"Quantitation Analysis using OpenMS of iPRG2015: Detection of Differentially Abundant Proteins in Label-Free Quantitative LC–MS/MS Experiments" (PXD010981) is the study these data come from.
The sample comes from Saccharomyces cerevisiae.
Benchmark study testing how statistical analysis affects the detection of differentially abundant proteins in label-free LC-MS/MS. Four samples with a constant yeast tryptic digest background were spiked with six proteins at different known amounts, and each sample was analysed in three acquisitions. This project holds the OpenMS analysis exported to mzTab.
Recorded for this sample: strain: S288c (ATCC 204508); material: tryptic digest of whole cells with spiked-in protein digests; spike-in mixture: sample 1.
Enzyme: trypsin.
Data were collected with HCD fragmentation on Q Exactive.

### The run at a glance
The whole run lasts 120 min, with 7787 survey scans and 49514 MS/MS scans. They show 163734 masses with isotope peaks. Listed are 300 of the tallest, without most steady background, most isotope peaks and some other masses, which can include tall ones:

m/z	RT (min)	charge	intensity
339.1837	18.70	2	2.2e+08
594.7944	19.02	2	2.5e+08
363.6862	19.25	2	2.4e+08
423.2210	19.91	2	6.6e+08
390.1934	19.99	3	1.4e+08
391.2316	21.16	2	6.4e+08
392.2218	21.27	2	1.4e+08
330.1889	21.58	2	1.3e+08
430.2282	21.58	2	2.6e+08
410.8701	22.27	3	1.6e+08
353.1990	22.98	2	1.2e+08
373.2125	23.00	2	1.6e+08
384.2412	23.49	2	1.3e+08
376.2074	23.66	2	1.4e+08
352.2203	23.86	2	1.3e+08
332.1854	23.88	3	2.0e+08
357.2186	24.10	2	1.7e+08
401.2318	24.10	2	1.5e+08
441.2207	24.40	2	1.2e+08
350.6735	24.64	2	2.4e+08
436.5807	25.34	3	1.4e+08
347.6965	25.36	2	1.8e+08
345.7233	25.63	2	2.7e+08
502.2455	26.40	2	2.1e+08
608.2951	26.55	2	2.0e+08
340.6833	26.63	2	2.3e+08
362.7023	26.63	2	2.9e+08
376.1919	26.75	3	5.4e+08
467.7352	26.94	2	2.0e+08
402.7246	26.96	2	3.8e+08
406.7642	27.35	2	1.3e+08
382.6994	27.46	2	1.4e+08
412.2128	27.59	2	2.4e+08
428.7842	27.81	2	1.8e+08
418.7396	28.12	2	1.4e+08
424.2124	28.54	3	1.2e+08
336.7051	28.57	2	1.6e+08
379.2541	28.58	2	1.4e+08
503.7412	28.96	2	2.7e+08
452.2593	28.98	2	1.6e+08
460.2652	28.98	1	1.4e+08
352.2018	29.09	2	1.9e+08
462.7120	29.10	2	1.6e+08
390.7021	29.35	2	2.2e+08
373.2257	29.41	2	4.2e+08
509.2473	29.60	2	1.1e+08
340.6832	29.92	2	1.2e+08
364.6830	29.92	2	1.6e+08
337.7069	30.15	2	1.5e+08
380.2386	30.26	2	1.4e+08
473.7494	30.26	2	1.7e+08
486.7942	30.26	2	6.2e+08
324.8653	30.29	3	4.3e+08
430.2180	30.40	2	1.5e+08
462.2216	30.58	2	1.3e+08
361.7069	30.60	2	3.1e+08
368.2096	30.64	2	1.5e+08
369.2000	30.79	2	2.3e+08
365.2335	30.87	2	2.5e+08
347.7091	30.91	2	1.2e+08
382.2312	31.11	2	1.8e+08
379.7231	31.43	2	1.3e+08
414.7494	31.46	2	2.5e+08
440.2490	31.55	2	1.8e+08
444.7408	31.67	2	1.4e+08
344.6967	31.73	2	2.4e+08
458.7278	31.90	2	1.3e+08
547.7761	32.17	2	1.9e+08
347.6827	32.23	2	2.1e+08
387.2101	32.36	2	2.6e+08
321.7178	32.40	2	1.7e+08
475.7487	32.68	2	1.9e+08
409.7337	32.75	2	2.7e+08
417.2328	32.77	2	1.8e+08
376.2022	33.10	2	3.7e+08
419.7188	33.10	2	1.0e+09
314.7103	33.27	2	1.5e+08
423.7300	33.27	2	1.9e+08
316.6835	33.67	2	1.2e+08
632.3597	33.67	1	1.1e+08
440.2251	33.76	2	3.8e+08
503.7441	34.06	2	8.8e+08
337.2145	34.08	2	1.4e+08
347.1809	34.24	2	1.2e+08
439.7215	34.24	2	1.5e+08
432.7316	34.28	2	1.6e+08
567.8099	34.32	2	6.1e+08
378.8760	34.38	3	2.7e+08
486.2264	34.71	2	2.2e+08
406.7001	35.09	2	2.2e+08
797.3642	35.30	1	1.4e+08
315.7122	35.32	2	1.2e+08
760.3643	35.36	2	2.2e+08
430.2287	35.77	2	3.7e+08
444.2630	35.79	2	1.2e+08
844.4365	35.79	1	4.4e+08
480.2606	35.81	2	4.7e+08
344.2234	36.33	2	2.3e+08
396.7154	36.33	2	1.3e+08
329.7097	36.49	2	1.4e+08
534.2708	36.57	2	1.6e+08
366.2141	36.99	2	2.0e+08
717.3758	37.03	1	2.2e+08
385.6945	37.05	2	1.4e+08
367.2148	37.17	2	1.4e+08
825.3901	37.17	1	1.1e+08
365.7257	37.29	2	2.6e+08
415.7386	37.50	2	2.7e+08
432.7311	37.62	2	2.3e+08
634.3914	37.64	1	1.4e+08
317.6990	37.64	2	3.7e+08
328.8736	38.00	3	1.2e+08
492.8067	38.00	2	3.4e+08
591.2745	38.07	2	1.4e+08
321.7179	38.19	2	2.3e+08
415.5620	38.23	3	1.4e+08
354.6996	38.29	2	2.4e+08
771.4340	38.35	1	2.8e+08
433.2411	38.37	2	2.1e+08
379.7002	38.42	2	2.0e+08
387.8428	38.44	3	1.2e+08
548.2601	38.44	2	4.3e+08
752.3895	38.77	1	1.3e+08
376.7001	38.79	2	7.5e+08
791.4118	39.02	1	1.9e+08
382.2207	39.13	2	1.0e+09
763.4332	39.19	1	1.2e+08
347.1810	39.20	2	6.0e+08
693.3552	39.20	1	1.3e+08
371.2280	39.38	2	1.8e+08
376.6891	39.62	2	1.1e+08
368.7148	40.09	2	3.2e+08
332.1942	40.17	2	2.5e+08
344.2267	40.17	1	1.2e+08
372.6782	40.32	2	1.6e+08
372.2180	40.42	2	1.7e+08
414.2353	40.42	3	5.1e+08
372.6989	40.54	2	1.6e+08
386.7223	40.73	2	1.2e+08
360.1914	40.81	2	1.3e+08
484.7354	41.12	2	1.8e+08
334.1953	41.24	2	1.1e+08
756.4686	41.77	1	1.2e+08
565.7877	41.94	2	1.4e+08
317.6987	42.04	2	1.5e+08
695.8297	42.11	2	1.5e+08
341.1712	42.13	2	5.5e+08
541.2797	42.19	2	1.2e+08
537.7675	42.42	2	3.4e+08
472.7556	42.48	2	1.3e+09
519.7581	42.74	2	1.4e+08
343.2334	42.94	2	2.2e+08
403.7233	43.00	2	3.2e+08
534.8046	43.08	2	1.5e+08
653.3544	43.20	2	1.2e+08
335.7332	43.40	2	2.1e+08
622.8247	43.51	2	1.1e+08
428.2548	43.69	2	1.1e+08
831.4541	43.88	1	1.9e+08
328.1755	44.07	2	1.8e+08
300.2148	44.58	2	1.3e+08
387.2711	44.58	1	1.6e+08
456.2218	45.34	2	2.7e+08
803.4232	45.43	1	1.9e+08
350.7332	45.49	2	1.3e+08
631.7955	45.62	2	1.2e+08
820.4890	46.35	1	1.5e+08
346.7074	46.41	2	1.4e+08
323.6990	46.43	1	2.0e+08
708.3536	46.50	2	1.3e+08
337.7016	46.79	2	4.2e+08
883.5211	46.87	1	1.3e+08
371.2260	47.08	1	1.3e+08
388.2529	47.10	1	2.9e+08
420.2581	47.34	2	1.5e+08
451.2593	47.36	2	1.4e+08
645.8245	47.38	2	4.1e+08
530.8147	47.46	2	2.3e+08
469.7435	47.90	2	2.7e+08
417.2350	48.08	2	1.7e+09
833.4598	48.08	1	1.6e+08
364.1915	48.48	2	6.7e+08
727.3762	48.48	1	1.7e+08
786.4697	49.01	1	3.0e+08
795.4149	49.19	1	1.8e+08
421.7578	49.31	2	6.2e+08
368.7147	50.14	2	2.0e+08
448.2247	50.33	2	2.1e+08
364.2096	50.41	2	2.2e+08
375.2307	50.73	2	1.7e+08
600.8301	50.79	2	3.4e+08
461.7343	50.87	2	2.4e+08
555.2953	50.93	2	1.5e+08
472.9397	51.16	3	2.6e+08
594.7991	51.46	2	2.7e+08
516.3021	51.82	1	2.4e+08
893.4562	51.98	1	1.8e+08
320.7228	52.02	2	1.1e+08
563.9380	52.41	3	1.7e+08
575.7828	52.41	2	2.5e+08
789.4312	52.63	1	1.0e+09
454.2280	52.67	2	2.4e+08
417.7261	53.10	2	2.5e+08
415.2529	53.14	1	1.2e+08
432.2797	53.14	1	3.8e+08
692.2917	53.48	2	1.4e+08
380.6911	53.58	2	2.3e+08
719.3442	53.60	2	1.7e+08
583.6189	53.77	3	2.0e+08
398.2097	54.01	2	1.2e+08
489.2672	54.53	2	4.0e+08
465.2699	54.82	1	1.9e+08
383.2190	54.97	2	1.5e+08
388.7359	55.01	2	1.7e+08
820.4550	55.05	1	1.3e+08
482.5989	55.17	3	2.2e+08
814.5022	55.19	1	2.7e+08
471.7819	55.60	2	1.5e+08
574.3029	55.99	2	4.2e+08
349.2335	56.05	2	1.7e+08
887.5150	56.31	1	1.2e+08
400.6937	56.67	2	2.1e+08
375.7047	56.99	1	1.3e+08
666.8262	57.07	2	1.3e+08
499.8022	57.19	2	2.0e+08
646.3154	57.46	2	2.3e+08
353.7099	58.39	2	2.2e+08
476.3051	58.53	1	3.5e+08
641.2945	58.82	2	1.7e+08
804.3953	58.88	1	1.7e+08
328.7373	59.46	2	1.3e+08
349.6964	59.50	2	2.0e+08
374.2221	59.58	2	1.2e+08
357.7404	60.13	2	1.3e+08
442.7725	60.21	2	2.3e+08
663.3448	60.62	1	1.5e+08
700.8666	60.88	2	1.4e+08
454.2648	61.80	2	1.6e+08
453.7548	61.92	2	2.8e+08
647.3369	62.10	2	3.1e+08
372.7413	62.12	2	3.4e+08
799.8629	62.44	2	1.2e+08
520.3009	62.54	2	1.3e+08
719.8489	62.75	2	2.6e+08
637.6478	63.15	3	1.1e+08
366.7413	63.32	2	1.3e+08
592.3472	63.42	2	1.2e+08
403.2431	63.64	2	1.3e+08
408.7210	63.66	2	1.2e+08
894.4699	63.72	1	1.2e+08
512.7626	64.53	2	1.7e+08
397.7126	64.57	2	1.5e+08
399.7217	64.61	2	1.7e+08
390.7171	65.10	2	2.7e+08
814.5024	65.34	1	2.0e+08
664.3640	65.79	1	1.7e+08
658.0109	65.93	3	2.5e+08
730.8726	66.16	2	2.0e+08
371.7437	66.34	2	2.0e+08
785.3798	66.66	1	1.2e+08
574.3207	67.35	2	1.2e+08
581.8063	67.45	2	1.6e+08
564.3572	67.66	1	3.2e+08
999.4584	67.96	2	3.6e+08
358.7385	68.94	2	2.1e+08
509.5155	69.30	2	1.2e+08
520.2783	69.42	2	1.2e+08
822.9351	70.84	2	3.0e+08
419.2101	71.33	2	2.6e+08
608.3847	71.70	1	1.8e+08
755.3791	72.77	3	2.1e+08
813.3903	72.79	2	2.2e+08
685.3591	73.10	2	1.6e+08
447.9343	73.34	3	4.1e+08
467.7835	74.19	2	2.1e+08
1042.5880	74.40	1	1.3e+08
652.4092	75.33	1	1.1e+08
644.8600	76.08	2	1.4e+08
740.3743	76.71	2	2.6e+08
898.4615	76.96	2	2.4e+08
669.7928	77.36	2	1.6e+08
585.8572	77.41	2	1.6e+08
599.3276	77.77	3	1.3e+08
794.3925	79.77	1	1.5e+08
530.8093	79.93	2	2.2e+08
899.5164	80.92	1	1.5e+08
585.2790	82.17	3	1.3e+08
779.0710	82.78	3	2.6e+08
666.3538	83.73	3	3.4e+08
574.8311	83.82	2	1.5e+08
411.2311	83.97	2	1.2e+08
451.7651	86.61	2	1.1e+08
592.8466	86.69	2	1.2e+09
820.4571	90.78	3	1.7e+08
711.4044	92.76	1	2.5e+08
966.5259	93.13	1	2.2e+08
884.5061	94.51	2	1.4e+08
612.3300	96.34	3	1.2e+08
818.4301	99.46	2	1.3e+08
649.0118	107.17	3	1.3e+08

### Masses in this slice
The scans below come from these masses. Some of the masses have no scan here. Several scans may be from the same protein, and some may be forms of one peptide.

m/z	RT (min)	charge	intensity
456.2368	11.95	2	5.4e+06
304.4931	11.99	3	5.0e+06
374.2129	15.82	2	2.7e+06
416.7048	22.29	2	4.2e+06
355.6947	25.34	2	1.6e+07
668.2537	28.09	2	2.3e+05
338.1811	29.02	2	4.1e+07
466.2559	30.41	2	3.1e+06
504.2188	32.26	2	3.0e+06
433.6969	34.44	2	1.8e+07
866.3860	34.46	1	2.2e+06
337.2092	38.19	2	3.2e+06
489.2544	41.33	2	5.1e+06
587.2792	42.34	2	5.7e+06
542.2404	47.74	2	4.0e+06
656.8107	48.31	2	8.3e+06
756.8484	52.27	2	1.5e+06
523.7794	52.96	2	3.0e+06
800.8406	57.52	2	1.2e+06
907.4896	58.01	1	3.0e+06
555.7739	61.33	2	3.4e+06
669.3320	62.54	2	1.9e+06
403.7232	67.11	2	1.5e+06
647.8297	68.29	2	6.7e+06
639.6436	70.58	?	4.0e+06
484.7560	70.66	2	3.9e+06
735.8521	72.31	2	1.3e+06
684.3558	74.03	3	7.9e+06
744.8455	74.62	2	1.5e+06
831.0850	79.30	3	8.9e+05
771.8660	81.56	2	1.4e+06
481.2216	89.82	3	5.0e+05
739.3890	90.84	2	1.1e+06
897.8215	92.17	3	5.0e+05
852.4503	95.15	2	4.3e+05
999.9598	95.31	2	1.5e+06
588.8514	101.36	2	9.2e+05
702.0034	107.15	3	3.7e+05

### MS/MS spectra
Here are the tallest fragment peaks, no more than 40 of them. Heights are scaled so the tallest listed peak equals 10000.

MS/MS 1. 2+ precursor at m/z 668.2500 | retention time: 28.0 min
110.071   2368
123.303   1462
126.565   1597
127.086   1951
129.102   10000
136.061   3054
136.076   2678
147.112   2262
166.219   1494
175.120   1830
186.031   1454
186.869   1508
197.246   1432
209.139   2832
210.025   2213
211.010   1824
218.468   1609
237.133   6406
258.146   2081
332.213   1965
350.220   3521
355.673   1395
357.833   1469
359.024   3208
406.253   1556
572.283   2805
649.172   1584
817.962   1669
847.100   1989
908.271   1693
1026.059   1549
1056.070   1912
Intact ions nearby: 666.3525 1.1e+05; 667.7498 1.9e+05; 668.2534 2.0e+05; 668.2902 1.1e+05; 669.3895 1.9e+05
Best match: no confident match

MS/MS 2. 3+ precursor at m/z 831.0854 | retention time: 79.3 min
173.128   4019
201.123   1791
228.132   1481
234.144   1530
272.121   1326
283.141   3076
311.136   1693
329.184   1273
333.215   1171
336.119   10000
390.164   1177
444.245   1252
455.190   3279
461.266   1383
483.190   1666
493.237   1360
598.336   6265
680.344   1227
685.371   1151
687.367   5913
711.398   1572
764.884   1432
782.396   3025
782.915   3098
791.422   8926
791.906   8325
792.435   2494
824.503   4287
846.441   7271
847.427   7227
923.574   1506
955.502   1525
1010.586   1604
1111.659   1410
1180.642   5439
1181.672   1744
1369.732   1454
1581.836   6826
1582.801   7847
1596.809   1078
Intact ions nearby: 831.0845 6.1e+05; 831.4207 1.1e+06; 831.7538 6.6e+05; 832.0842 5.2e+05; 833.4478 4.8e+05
Best match: GDYFVTVQPDSGNTSVLIHQVSK - secure
What each peak is: VT-28 internal at 173.128 | VT internal at 201.123 | y2 at 234.144 | TVQ internal at 329.184 | y3 at 333.215 | b3 at 336.119 | y4-17 at 444.245 | y4 at 461.266 | b4 at 483.190 | y5 at 598.336 | y13^2 at 685.371 | y15-18^2 at 782.396 | y15-17^2 at 782.915 | y15^2 at 791.422 | y7 at 824.503 | y16-18^2 at 846.441 | y8 at 923.574 | y18^2 at 955.502 | y9 at 1010.586 | y10 at 1111.659 | y13 at 1369.732 | y15 at 1581.836

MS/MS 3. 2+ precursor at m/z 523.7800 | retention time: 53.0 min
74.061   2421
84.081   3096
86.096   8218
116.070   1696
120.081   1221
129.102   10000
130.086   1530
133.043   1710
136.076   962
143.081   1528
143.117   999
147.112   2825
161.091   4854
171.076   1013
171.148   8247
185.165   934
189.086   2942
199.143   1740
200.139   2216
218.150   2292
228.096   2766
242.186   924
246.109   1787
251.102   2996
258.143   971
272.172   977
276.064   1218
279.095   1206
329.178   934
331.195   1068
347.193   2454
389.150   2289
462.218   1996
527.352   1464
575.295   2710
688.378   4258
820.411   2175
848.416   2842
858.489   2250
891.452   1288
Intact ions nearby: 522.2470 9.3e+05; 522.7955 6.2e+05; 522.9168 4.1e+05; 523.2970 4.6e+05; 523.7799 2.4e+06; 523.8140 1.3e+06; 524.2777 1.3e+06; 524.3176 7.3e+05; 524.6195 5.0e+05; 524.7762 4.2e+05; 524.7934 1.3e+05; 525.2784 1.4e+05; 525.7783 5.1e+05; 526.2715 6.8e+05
Best match: VVC(cam)DLIEAK - secure
What each peak is: K-17 immonium at 84.081 | L/I immonium at 86.096 | y1-18 at 129.102 | y1-17 at 130.086 | C(cam) immonium at 133.043 | y1 at 147.112 | a2 at 171.148 | b2 at 199.143 | y2-18 at 200.139 | y2 at 218.150 | y3-18 at 329.178 | y3 at 347.193 | C(cam)DL internal at 389.150 | y7 at 848.416

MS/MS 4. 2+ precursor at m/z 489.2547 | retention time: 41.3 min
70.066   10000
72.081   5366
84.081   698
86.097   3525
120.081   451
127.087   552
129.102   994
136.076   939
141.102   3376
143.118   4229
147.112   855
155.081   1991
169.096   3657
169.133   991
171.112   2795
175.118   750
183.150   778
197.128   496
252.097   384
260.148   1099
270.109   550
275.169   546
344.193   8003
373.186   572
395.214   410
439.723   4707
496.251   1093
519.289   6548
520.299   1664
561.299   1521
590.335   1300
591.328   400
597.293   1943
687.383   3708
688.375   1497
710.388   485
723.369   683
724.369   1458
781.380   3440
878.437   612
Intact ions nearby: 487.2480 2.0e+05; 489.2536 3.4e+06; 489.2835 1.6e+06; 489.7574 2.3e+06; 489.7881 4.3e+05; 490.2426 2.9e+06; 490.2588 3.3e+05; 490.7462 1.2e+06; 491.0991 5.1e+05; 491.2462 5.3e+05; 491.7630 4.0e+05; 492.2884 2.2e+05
Best match: VPGYGESIR - secure
What each peak is: P immonium at 70.066 | V immonium at 72.081 | L/I immonium at 86.097 | Y immonium at 136.076 | a2 at 169.133 | y1 at 175.118 | b2 at 197.128 | y8^2 at 439.723 | y5 at 561.299 | y6 at 724.369 | y7 at 781.380 | y8 at 878.437

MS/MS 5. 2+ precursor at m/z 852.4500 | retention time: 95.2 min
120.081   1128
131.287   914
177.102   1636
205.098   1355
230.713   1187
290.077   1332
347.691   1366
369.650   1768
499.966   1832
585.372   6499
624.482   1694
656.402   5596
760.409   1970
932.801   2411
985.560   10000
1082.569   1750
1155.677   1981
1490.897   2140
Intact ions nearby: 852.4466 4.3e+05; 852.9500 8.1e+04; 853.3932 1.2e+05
Best match: GFETNGLSEIAPSILR - probable
What each peak is: F immonium at 120.081 | a2 at 177.102 | b2 at 205.098 | y5 at 585.372 | y6 at 656.402 | y9 at 985.560 | y11 at 1155.677

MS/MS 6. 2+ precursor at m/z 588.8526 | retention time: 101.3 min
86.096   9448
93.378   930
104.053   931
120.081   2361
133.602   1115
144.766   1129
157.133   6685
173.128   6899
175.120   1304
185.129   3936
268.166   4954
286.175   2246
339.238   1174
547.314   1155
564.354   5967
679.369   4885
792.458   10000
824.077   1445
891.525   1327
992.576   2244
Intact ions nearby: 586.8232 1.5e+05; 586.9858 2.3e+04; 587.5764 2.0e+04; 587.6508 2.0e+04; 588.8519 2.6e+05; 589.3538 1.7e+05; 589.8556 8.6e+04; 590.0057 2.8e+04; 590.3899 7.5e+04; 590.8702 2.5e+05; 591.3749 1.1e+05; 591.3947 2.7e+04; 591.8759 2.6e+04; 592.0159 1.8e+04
Best match: ALTVIDYLIR - secure
What each peak is: L/I immonium at 86.096 | a2 at 157.133 | y1 at 175.120 | b2 at 185.129 | b3-18 at 268.166 | b3 at 286.175 | y4-17 at 547.314 | y4 at 564.354 | y5 at 679.369 | y6 at 792.458 | y7 at 891.525 | y8 at 992.576

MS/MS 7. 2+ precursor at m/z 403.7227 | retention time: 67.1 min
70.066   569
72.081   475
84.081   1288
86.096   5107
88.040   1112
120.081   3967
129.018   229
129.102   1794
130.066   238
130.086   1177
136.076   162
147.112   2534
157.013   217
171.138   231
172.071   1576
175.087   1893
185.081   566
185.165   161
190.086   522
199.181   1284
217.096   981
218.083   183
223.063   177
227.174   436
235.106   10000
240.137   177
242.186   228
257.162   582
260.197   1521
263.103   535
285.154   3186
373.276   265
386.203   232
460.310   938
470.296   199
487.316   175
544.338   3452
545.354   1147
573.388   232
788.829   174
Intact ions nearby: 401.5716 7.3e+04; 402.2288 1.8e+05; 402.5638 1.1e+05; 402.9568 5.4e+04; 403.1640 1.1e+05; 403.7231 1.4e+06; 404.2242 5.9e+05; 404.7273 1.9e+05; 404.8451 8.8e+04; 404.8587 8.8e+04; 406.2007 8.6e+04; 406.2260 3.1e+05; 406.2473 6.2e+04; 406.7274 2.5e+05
Best match: DFGNLLK - secure
What each peak is: K-17 immonium at 84.081 | L/I immonium at 86.096 | a1 at 88.040 | F immonium at 120.081 | y1-18 at 129.102 | y1-17 at 130.086 | y1 at 147.112 | GN internal at 172.071 | LL-28 internal at 199.181 | LL internal at 227.174 | a2 at 235.106 | y2-18 at 242.186 | y2 at 260.197 | b2 at 263.103 | GNL internal at 285.154 | y3 at 373.276 | y4-17 at 470.296 | y4 at 487.316 | y5 at 544.338

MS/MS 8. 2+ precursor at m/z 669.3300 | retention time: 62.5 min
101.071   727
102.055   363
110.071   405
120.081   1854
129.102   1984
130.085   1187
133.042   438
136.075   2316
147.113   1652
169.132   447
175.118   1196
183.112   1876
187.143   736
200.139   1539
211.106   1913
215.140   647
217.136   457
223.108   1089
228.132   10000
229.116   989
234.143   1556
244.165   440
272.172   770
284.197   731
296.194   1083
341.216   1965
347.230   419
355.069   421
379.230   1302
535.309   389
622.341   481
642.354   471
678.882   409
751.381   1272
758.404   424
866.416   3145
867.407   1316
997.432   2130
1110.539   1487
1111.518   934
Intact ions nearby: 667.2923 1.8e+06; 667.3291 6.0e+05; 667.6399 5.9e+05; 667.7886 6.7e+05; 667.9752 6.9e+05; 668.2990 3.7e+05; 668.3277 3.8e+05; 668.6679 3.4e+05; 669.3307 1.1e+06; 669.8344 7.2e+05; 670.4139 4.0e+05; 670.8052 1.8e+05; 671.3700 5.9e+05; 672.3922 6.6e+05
Best match: LNLMDESSTISK - secure
What each peak is: E immonium at 102.055 | y1-18 at 129.102 | y1-17 at 130.085 | y1 at 147.113 | TI-28 internal at 187.143 | a2 at 200.139 | b2-17 at 211.106 | TI internal at 215.140 | b2 at 228.132 | y2 at 234.143 | b3 at 341.216 | y3 at 347.230 | y5 at 535.309 | y6 at 622.341 | y7 at 751.381 | y8 at 866.416 | y9 at 997.432 | y10 at 1110.539

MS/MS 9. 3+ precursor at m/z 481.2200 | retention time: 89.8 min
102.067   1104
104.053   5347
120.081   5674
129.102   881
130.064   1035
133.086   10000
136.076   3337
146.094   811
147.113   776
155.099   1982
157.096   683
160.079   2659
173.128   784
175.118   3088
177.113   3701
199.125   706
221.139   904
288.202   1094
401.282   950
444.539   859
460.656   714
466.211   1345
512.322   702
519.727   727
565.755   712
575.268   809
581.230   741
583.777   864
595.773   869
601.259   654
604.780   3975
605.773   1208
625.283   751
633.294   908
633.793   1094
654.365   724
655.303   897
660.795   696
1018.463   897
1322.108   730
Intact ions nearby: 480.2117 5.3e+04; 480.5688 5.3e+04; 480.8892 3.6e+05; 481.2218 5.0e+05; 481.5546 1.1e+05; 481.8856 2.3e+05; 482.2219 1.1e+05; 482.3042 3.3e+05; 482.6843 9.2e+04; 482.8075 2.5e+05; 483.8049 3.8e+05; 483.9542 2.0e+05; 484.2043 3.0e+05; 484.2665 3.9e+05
Best match: no confident match

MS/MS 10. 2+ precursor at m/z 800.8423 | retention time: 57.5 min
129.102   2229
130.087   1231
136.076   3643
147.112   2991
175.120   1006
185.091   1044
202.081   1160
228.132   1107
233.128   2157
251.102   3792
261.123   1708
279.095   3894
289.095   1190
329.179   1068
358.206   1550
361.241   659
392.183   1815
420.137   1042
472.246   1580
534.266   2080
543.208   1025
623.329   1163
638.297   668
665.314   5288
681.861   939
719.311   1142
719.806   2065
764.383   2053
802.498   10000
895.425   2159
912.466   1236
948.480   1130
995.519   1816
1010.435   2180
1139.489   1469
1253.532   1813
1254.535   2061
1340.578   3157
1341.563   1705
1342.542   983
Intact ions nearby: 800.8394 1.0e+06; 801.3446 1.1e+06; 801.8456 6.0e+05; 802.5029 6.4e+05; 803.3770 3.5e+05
Best match: YPSNEDMVMC(cam)QVK - secure
What each peak is: y1-18 at 129.102 | y1-17 at 130.087 | Y immonium at 136.076 | y1 at 147.112 | PS internal at 185.091 | SN internal at 202.081 | QV internal at 228.132 | a2 at 233.128 | b2 at 261.123 | C(cam)Q internal at 289.095 | MC(cam)Q internal at 420.137 | y4 at 534.266 | PSNED internal at 543.208 | y5 at 665.314 | y12^2 at 719.311 | y6 at 764.383 | y7 at 895.425 | y8 at 1010.435 | y9 at 1139.489 | y10 at 1253.532 | y10 isotope at 1254.535 | y11 at 1340.578

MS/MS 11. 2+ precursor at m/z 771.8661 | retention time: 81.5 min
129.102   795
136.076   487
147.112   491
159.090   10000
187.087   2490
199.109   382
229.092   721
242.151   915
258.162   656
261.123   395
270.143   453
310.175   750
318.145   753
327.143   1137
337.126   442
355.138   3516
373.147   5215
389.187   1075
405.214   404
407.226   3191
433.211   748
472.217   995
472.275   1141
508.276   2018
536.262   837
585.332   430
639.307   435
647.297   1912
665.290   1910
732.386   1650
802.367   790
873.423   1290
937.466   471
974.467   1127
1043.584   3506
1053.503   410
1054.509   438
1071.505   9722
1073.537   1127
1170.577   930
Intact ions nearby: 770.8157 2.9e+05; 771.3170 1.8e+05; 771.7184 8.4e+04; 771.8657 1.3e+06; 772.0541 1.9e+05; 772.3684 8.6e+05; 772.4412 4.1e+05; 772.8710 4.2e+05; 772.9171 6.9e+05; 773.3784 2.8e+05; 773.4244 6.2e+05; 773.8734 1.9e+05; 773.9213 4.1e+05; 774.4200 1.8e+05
Best match: EGWVPTAYMTPYK - secure
What each peak is: y1-18 at 129.102 | Y immonium at 136.076 | y1 at 147.112 | W immonium at 159.090 | PT internal at 199.109 | PY internal at 261.123 | PTA internal at 270.143 | y2 at 310.175 | b3-18 at 355.138 | b3 at 373.147 | y3 at 407.226 | b4 at 472.217 | y4 at 508.276 | y9^2 at 536.262 | y5 at 639.307 | PTAYMT internal at 665.290 | y6 at 802.367 | y7 at 873.423 | y8 at 974.467 | y9-18 at 1053.503 | y9-17 at 1054.509 | y9 at 1071.505 | y10 at 1170.577

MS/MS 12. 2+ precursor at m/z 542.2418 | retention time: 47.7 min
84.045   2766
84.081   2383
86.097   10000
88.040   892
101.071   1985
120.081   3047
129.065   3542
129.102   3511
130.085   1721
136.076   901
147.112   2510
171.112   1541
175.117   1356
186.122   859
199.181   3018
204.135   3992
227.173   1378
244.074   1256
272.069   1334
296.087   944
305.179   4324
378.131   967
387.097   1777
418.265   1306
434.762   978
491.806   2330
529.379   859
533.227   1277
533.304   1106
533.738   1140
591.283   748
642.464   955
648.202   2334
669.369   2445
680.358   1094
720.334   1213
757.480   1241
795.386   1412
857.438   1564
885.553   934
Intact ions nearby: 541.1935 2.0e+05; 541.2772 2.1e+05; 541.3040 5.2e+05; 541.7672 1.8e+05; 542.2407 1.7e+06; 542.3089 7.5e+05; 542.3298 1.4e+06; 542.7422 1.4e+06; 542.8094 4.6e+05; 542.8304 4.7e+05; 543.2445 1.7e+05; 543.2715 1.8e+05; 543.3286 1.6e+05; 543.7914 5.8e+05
Best match: QC(cam)DFDITGK - secure
What each peak is: Q-17 immonium at 84.045 | K-17 immonium at 84.081 | L/I immonium at 86.097 | D immonium at 88.040 | a1 at 101.071 | F immonium at 120.081 | y1-18 at 129.102 | y1-17 at 130.085 | y1 at 147.112 | y2-18 at 186.122 | y2 at 204.135 | b2-17 at 272.069 | y3 at 305.179 | DFD internal at 378.131 | b3-17 at 387.097 | y4 at 418.265 | b5-18 at 648.202 | y6 at 680.358 | y7 at 795.386

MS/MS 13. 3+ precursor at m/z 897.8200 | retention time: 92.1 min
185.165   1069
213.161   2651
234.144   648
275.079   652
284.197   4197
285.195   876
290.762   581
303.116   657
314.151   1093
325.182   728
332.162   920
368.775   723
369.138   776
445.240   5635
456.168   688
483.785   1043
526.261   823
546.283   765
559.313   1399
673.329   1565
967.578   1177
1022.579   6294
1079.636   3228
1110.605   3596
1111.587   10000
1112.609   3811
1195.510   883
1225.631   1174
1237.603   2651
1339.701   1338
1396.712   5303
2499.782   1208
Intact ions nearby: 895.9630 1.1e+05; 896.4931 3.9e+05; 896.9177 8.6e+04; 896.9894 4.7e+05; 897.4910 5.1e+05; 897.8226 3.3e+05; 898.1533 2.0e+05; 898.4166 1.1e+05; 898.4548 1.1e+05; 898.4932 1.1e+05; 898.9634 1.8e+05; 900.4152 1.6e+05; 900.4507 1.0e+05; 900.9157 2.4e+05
Best match: not identified

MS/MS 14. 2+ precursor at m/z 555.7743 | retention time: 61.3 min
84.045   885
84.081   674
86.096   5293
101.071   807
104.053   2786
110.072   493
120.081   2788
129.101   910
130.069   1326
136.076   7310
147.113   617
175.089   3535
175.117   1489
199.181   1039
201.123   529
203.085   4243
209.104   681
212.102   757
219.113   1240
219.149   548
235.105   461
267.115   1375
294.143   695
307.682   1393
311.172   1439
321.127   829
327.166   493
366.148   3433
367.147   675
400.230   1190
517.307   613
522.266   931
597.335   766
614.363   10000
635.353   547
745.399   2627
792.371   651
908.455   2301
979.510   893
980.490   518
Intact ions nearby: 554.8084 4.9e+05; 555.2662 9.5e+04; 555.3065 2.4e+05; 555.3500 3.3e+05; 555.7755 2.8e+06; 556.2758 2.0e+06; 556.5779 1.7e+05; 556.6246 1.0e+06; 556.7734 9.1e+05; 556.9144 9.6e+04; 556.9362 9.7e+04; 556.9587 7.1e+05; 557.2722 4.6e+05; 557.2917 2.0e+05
Best match: MAYMPTQLR - secure
What each peak is: Q-17 immonium at 84.045 | L/I immonium at 86.096 | Q immonium at 101.071 | M immonium at 104.053 | Y immonium at 136.076 | a2 at 175.089 | y1 at 175.117 | b2 at 203.085 | AY internal at 235.105 | y5^2 at 307.682 | PTQ internal at 327.166 | b3 at 366.148 | y4 at 517.307 | y5-17 at 597.335 | y5 at 614.363 | y6 at 745.399 | y7 at 908.455 | y8 at 979.510

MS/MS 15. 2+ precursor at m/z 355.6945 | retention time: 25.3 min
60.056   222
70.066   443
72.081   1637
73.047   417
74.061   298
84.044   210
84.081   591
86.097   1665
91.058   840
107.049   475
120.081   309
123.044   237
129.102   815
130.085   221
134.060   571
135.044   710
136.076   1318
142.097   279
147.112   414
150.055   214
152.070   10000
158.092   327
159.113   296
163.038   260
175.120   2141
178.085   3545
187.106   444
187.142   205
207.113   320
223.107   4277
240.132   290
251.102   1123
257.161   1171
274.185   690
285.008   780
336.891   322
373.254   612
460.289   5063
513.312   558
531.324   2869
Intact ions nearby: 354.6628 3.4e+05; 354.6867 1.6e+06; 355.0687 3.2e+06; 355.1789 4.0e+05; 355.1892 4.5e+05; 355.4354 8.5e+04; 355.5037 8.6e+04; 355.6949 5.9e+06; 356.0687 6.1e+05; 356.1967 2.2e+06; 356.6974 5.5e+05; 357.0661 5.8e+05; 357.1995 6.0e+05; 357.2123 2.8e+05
Best match: no reliable match

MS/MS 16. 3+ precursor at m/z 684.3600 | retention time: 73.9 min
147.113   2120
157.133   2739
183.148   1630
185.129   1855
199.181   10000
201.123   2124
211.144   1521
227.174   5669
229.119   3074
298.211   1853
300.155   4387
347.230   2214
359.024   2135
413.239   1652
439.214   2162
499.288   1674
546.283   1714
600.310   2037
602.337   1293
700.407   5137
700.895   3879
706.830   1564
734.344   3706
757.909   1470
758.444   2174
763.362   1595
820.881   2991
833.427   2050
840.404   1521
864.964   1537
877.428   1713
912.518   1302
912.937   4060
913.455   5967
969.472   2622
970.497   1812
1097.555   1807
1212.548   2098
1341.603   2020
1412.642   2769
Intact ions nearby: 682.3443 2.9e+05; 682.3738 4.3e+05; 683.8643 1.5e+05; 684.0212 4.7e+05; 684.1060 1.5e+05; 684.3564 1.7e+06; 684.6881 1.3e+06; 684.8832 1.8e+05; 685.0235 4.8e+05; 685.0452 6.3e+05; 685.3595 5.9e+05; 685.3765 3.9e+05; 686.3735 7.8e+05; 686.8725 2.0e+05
Best match: ILAIDIAEDKESNYESIK - probable
What each peak is: y1 at 147.113 | LA-28 internal at 157.133 | LA internal at 185.129 | a2 at 199.181 | SI internal at 201.123 | b2 at 227.174 | ID internal at 229.119 | b3 at 298.211 | AID internal at 300.155 | y3 at 347.230 | LAID internal at 413.239 | y12^2 at 706.830 | y13^2 at 763.362 | y14^2 at 820.881 | y7 at 840.404 | y15^2 at 877.428 | y16^2 at 912.937 | y8 at 969.472 | y9 at 1097.555 | y10 at 1212.548 | y11 at 1341.603 | y12 at 1412.642

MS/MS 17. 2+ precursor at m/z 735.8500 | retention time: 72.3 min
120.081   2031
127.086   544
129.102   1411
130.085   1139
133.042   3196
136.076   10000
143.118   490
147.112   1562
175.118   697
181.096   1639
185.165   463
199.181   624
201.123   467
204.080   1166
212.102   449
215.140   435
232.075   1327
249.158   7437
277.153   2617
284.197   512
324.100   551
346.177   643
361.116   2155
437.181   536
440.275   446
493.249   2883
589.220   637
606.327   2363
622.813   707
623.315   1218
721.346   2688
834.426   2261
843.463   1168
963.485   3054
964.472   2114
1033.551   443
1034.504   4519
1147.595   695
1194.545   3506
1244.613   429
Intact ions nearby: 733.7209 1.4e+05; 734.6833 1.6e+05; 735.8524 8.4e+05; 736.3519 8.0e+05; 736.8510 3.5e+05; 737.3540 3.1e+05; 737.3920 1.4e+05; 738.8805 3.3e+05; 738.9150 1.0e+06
Best match: IYC(cam)AELDLSQMK - secure
What each peak is: y1-18 at 129.102 | y1-17 at 130.085 | C(cam) immonium at 133.042 | Y immonium at 136.076 | y1 at 147.112 | LS internal at 201.123 | C(cam)A-28 internal at 204.080 | C(cam)A internal at 232.075 | a2 at 249.158 | b2 at 277.153 | YC(cam) internal at 324.100 | C(cam)AE internal at 361.116 | b3 at 437.181 | y4 at 493.249 | y5 at 606.327 | y6 at 721.346 | y7 at 834.426 | y8 at 963.485 | y9 at 1034.504 | y10 at 1194.545

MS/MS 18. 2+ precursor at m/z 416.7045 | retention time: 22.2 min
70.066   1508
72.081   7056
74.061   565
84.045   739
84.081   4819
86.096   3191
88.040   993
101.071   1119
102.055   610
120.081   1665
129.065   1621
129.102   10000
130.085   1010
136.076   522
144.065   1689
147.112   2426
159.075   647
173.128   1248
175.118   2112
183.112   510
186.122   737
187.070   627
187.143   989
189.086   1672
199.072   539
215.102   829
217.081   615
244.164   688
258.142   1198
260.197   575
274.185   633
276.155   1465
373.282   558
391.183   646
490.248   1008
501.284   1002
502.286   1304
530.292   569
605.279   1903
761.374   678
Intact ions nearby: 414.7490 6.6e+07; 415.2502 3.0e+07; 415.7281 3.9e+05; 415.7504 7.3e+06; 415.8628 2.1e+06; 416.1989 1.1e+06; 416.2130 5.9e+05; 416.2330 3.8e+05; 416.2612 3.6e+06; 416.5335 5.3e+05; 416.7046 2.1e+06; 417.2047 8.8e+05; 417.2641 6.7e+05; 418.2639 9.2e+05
Best match: AGVDVDEK - secure
What each peak is: V immonium at 72.081 | E-18 immonium at 84.045 | K-17 immonium at 84.081 | D immonium at 88.040 | a2 at 101.071 | E immonium at 102.055 | b2 at 129.065 | y1-18 at 129.102 | y1-17 at 130.085 | y1 at 147.112 | y2-18 at 258.142 | y2 at 276.155 | y3 at 391.183 | y4 at 490.248 | y5 at 605.279 | y7 at 761.374

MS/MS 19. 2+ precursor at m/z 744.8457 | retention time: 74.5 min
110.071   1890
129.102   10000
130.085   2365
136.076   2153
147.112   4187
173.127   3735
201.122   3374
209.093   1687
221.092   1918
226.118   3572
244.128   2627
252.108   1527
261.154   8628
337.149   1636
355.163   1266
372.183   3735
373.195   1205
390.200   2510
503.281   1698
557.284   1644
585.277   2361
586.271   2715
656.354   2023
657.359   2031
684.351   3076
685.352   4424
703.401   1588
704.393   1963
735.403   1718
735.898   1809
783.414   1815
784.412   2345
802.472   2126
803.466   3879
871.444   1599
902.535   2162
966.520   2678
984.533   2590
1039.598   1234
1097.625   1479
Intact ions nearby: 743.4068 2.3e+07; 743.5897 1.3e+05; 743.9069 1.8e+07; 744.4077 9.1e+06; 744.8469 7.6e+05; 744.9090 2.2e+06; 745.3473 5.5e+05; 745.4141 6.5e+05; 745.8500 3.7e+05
Best match: SLVSSTDFFQDDK - uncertain
What each peak is: y1-18 at 129.102 | y1-17 at 130.085 | y1 at 147.112 | a2 at 173.127 | b2 at 201.122 | y2-18 at 244.128 | b6-18 at 557.284

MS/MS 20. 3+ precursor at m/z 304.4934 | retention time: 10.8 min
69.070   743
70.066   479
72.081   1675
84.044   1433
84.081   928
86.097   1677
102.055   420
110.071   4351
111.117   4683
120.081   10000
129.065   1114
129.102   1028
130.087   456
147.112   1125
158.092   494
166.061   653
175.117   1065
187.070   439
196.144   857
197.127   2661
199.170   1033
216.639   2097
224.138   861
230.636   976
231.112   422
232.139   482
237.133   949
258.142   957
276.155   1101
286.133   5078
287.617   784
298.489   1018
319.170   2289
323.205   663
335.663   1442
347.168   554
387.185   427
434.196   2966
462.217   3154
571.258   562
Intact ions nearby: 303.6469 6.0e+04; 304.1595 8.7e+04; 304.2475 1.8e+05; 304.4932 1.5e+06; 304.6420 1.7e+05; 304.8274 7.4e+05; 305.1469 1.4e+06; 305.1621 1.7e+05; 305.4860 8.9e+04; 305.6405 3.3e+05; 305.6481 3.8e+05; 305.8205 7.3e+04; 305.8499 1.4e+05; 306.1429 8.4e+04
Best match: QIVHDSGR - secure
What each peak is: V immonium at 72.081 | Q-17 immonium at 84.044 | L/I immonium at 86.097 | H immonium at 110.071 | y1-17 at 158.092 | y1 at 175.117 | b2-18 at 224.138 | b4-18^2 at 230.636 | y2 at 232.139 | y5^2 at 286.133 | p-18^3 at 298.489 | y3 at 319.170 | b3-18 at 323.205 | y6^2 at 335.663 | y4 at 434.196 | y5 at 571.258

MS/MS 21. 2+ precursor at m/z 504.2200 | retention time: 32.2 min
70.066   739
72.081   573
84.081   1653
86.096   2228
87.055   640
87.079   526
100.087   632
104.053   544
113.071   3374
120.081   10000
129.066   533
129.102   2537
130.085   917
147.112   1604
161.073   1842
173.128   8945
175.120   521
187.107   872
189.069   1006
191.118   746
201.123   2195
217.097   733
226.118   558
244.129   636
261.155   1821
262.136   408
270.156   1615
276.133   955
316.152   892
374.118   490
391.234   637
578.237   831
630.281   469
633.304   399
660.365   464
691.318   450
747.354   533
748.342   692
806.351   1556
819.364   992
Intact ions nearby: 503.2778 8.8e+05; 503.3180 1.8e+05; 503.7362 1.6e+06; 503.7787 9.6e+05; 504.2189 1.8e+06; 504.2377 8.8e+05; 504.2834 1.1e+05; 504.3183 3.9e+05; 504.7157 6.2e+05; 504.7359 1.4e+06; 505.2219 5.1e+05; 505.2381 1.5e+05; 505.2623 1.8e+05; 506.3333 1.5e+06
Best match: GMADEEIDK - secure
What each peak is: K-17 immonium at 84.081 | L/I immonium at 86.096 | M immonium at 104.053 | y1-18 at 129.102 | y1-17 at 130.085 | y1 at 147.112 | a2 at 161.073 | b2 at 189.069 | y2-18 at 244.129 | y2 at 262.136 | y5 at 633.304 | y6 at 748.342 | y7 at 819.364

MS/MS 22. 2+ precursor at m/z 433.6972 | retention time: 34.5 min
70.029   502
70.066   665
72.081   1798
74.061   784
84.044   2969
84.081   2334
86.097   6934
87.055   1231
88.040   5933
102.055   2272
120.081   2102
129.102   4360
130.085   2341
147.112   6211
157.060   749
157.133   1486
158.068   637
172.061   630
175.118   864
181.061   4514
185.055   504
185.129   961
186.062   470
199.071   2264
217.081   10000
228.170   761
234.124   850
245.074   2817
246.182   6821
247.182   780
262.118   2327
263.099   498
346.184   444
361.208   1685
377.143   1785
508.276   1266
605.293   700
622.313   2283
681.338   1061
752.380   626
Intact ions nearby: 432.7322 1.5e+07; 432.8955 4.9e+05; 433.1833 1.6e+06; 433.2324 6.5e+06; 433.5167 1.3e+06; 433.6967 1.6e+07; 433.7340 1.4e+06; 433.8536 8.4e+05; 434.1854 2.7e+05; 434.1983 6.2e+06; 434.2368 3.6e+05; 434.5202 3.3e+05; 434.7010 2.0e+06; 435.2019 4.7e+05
Best match: DENFDVK - secure
What each peak is: V immonium at 72.081 | E-18 immonium at 84.044 | K-17 immonium at 84.081 | N immonium at 87.055 | a1 at 88.040 | E immonium at 102.055 | F immonium at 120.081 | y1-18 at 129.102 | y1-17 at 130.085 | y1 at 147.112 | a2 at 217.081 | y2-18 at 228.170 | NF-28 internal at 234.124 | b2 at 245.074 | y2 at 246.182 | NF internal at 262.118 | y3 at 361.208 | NFD internal at 377.143 | y4 at 508.276 | y5-17 at 605.293 | y5 at 622.313

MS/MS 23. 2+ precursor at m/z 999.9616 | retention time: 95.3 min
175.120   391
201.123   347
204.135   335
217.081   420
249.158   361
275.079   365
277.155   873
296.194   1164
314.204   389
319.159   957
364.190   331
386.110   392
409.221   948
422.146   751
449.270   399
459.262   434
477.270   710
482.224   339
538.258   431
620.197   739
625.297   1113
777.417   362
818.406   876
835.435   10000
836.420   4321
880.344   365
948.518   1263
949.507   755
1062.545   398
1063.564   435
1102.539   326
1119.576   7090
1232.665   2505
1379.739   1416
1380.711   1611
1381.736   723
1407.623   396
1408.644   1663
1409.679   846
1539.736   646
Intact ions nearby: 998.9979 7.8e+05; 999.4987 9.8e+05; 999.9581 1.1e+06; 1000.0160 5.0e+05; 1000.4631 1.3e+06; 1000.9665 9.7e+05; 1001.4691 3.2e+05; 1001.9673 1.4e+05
Best match: TDENC(cam)FIGNIPLSEFSR - secure
What each peak is: y1 at 175.120 | LS internal at 201.123 | b2 at 217.081 | NC(cam) internal at 275.079 | y3 at 409.221 | NC(cam)F internal at 422.146 | y4 at 538.258 | b5 at 620.197 | y5 at 625.297 | y7-17 at 818.406 | y7 at 835.435 | b7 at 880.344 | y8 at 948.518 | y9 at 1062.545 | y10-17 at 1102.539 | y10 at 1119.576 | y11 at 1232.665 | y12 at 1379.739 | y13 at 1539.736

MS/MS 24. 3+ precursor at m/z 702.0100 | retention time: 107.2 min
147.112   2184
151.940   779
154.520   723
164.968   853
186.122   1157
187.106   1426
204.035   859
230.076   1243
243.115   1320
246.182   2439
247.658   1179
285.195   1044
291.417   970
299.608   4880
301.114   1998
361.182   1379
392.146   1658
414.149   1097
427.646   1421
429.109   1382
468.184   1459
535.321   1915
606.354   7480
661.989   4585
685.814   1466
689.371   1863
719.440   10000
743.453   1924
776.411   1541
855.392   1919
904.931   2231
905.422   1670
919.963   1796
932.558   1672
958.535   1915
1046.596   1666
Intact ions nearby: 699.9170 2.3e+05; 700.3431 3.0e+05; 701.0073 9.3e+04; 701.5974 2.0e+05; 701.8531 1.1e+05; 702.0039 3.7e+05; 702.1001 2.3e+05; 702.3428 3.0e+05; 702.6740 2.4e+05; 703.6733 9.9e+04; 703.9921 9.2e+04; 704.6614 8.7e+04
Best match: no peptide assigned

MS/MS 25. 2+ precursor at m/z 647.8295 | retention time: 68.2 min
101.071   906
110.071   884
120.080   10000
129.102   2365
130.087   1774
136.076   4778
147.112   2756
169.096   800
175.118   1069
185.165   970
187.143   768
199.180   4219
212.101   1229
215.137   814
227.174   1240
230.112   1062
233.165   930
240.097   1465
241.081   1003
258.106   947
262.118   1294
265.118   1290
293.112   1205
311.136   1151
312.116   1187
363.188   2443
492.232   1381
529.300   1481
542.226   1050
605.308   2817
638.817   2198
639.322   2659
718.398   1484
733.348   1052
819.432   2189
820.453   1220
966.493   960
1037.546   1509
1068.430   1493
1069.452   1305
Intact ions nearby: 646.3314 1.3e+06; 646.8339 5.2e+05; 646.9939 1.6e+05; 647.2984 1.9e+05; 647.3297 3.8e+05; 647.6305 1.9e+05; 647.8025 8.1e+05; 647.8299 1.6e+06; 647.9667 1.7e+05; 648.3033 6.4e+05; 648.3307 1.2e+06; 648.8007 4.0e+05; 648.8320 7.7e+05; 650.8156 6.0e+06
Best match: QEAFTILESEK - secure
What each peak is: a1 at 101.071 | F immonium at 120.080 | y1-18 at 129.102 | y1-17 at 130.087 | y1 at 147.112 | TI-28 internal at 187.143 | IL-28 internal at 199.180 | TI internal at 215.137 | IL internal at 227.174 | a2 at 230.112 | b2-18 at 240.097 | b2-17 at 241.081 | b2 at 258.106 | b3-18 at 311.136 | b3-17 at 312.116 | y3 at 363.188 | y4 at 492.232 | y5 at 605.308 | p-18^2 at 638.817 | p-17^2 at 639.322 | y6 at 718.398 | y7 at 819.432 | y9 at 1037.546

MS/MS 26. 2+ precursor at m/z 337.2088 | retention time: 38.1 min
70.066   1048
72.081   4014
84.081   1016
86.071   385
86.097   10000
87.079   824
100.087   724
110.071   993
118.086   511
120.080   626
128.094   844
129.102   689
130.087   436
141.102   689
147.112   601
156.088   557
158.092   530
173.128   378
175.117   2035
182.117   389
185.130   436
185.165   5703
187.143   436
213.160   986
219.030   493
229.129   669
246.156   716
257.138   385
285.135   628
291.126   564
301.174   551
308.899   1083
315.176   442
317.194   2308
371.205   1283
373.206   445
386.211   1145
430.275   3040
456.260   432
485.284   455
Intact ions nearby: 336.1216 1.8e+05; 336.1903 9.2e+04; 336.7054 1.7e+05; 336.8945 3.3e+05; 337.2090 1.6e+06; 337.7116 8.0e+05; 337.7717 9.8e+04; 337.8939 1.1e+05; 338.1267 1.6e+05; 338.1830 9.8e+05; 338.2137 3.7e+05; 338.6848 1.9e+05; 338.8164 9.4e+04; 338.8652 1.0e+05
Best match: none found

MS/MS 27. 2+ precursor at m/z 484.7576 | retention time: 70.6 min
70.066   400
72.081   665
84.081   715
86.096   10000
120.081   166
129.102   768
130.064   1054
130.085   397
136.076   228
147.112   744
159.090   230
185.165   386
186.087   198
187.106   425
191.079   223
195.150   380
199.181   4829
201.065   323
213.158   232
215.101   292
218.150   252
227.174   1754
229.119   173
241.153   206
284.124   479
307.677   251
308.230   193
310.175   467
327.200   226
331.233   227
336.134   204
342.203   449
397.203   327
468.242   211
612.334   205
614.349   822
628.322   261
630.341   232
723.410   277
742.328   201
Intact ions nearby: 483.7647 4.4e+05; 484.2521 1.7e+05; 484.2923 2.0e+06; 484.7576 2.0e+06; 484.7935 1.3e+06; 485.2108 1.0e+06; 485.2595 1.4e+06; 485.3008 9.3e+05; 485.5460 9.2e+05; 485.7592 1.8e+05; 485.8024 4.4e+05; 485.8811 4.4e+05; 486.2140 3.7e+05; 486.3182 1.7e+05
Best match: not identified

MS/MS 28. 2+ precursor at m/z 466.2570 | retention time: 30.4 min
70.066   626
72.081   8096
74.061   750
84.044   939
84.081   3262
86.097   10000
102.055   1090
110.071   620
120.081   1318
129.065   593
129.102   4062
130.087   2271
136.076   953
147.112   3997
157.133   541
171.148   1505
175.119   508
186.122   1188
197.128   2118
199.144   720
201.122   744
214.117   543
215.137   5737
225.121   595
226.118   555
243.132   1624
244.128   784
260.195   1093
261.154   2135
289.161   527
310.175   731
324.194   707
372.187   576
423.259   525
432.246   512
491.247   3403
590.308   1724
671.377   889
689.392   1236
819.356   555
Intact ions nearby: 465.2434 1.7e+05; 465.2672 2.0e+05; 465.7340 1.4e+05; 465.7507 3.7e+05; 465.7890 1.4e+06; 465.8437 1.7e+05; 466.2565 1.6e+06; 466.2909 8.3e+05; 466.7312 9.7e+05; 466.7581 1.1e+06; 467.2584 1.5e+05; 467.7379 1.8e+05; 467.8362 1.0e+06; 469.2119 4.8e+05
Best match: EIVVTENK - secure
What each peak is: V immonium at 72.081 | T immonium at 74.061 | E-18 immonium at 84.044 | K-17 immonium at 84.081 | L/I immonium at 86.097 | a1 at 102.055 | y1-18 at 129.102 | y1-17 at 130.087 | y1 at 147.112 | VV-28 internal at 171.148 | VV internal at 199.144 | VT internal at 201.122 | a2 at 215.137 | b2-18 at 225.121 | b2 at 243.132 | y2-17 at 244.128 | y2 at 261.154 | b3-18 at 324.194 | y3-18 at 372.187 | b4-18 at 423.259 | y4 at 491.247 | y5 at 590.308 | y6-18 at 671.377 | y6 at 689.392

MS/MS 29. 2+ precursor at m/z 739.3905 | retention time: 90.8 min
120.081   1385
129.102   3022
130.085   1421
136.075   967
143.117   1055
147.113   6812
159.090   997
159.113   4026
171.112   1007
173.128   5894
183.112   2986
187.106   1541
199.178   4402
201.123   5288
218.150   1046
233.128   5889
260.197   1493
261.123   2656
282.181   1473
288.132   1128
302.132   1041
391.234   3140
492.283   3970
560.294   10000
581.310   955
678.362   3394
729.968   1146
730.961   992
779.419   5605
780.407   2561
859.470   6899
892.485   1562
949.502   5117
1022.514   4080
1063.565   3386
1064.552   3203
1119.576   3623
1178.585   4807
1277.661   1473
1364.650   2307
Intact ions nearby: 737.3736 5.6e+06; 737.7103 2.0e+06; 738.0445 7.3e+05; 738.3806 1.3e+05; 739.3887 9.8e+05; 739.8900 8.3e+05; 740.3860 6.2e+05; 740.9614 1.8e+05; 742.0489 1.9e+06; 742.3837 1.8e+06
Best match: ISVDNGLTWTMLK - secure
What each peak is: y1-18 at 129.102 | y1-17 at 130.085 | GL-28 internal at 143.117 | y1 at 147.113 | W immonium at 159.090 | SV-28 internal at 159.113 | GL internal at 171.112 | a2 at 173.128 | b2-18 at 183.112 | SV internal at 187.106 | b2 at 201.123 | y2 at 260.197 | b3-18 at 282.181 | TW internal at 288.132 | SVD internal at 302.132 | y3 at 391.234 | y4 at 492.283 | y5 at 678.362 | y6 at 779.419 | y7 at 892.485 | y8 at 949.502 | y9 at 1063.565 | y10 at 1178.585 | y11 at 1277.661

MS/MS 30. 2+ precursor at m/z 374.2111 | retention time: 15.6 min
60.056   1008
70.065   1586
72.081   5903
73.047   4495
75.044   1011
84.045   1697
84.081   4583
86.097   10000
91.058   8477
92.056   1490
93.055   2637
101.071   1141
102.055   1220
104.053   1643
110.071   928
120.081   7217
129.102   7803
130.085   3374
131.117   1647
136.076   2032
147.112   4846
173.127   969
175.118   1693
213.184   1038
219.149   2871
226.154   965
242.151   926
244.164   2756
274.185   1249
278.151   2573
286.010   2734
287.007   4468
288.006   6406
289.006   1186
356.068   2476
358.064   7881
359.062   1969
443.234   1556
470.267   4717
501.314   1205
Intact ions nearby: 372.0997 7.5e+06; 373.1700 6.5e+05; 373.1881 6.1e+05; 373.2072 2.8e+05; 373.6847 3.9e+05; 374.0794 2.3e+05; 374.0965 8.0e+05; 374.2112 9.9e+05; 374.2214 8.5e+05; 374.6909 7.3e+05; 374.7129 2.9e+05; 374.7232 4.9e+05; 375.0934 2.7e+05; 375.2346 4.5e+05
Best match: no confident match

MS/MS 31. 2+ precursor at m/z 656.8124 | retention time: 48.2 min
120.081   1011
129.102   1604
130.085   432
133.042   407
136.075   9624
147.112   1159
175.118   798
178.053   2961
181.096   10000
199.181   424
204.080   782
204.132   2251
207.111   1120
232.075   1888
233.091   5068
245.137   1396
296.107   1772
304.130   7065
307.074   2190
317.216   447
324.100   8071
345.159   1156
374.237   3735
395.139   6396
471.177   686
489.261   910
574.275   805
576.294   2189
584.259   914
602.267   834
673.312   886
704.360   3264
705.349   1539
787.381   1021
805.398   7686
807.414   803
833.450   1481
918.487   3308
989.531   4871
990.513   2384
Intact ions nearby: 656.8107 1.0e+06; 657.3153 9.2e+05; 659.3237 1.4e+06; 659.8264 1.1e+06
Best match: YC(cam)AITGASDGIGK - secure
What each peak is: y1-18 at 129.102 | y1-17 at 130.085 | C(cam) immonium at 133.042 | Y immonium at 136.075 | y1 at 147.112 | C(cam)A-28 internal at 204.080 | y2 at 204.132 | C(cam)A internal at 232.075 | a2 at 296.107 | y3 at 317.216 | b2 at 324.100 | C(cam)AI internal at 345.159 | y4 at 374.237 | b3 at 395.139 | y5 at 489.261 | y6 at 576.294 | y8 at 704.360 | y9-18 at 787.381 | y9 at 805.398 | y10 at 918.487 | y11 at 989.531

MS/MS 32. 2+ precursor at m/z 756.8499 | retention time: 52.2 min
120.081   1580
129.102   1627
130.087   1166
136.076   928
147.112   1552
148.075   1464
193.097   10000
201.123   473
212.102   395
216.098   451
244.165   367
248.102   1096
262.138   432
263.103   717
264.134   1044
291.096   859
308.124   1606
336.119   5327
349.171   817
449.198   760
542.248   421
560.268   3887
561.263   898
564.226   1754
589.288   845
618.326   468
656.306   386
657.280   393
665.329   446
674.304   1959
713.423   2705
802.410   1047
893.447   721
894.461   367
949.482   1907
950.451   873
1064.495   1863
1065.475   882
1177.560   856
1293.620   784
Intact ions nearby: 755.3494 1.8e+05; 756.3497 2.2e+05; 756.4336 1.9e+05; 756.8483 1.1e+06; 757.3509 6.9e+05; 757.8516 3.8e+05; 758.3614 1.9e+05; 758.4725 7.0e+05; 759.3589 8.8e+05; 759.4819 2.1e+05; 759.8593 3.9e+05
Best match: (cam)-YDLDFKNPNSDK - favoured
What each peak is: F immonium at 120.081 | y1-18 at 129.102 | y1-17 at 130.087 | Y immonium at 136.076 | y1 at 147.112 | a1 at 193.097 | NP internal at 212.102 | y2 at 262.138 | DF internal at 263.103 | a2 at 308.124 | b2 at 336.119 | y3 at 349.171 | b3 at 449.198 | y5-18 at 542.248 | y5 at 560.268 | b4 at 564.226 | y10^2 at 589.288 | y6-18 at 656.306 | y6-17 at 657.280 | y6 at 674.304 | y7 at 802.410 | y8 at 949.482 | y9 at 1064.495 | y10 at 1177.560

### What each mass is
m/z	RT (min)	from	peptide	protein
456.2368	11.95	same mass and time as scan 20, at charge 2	QIVHDSGR	RPL2B
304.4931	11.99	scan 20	QIVHDSGR	RPL2B
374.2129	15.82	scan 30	no label	-
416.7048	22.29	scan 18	AGVDVDEK	TIM50
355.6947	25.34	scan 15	no label	-
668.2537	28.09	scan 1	no label	-
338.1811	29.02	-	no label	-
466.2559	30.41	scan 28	EIVVTENK	PEP1
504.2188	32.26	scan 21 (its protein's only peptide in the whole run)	GMADEEIDK	XDJ1 (rests on one peptide)
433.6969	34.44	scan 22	DENFDVK	CPR5
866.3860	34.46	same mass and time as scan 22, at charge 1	DENFDVK	CPR5
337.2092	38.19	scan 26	no label	-
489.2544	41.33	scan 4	VPGYGESIR	ERB1
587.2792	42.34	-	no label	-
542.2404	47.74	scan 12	QC(cam)DFDITGK	PEP1
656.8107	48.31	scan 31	YC(cam)AITGASDGIGK	IFA38
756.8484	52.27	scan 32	(cam)-YDLDFKNPNSDK (uncertain)	ENO1, if the peptide is right
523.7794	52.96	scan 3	VVC(cam)DLIEAK	MYO3
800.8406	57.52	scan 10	YPSNEDMVMC(cam)QVK	PEP1
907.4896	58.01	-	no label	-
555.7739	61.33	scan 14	MAYMPTQLR	PEP1
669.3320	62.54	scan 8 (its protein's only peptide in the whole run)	LNLMDESSTISK	RPI1 (rests on one peptide)
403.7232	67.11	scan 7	DFGNLLK	PEP1 (or a close relative)
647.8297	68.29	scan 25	QEAFTILESEK	PEP1
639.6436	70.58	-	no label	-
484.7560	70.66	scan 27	no label	-
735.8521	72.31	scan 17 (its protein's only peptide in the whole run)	IYC(cam)AELDLSQMK	PUN1 (rests on one peptide)
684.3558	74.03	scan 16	ILAIDIAEDKESNYESIK	IFA38 (or a close relative)
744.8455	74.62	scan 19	SLVSSTDFFQDDK (uncertain)	PEP1, if the peptide is right
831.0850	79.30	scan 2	GDYFVTVQPDSGNTSVLIHQVSK	ERB1
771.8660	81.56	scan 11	EGWVPTAYMTPYK	MYO3
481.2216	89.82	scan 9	no label	-
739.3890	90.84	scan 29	ISVDNGLTWTMLK	PEP1
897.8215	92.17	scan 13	no label	-
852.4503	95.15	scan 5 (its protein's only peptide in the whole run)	GFETNGLSEIAPSILR	ALY1 (rests on one peptide)
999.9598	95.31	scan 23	TDENC(cam)FIGNIPLSEFSR	PEP1
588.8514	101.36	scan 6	ALTVIDYLIR	ENT1
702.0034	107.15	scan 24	no label	-

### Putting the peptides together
- Scans 2 and 4: 2 peptides of Ribosome biogenesis protein ERB1 (ERB1, Q04660). These scans cover residues 377-385 and 606-628 of its 807 residues.
- Scans 3 and 11: 2 peptides of Myosin-3 (MYO3, P36006). These scans cover residues 466-474 and 1169-1181 of its 1272 residues.
- Scans 7, 10, 12, 14, 23, 25, 28 and 29: 8 peptides of Vacuolar protein sorting/targeting protein VPS10 (PEP1, P32319). These scans cover residues 308-316, 416-428, 728-735, 889-901, 974-984, 1000-1006, 1247-1255 and 1283-1299 of its 1579 residues. 1 of the peptides could also come from a close relative. Scan 19 may belong here too.
- Scans 16 and 31: 2 peptides of Very-long-chain 3-oxoacyl-CoA reductase (IFA38, P38286). These scans cover residues 64-76 and 116-133 of its 347 residues. 1 of the peptides could also come from a close relative.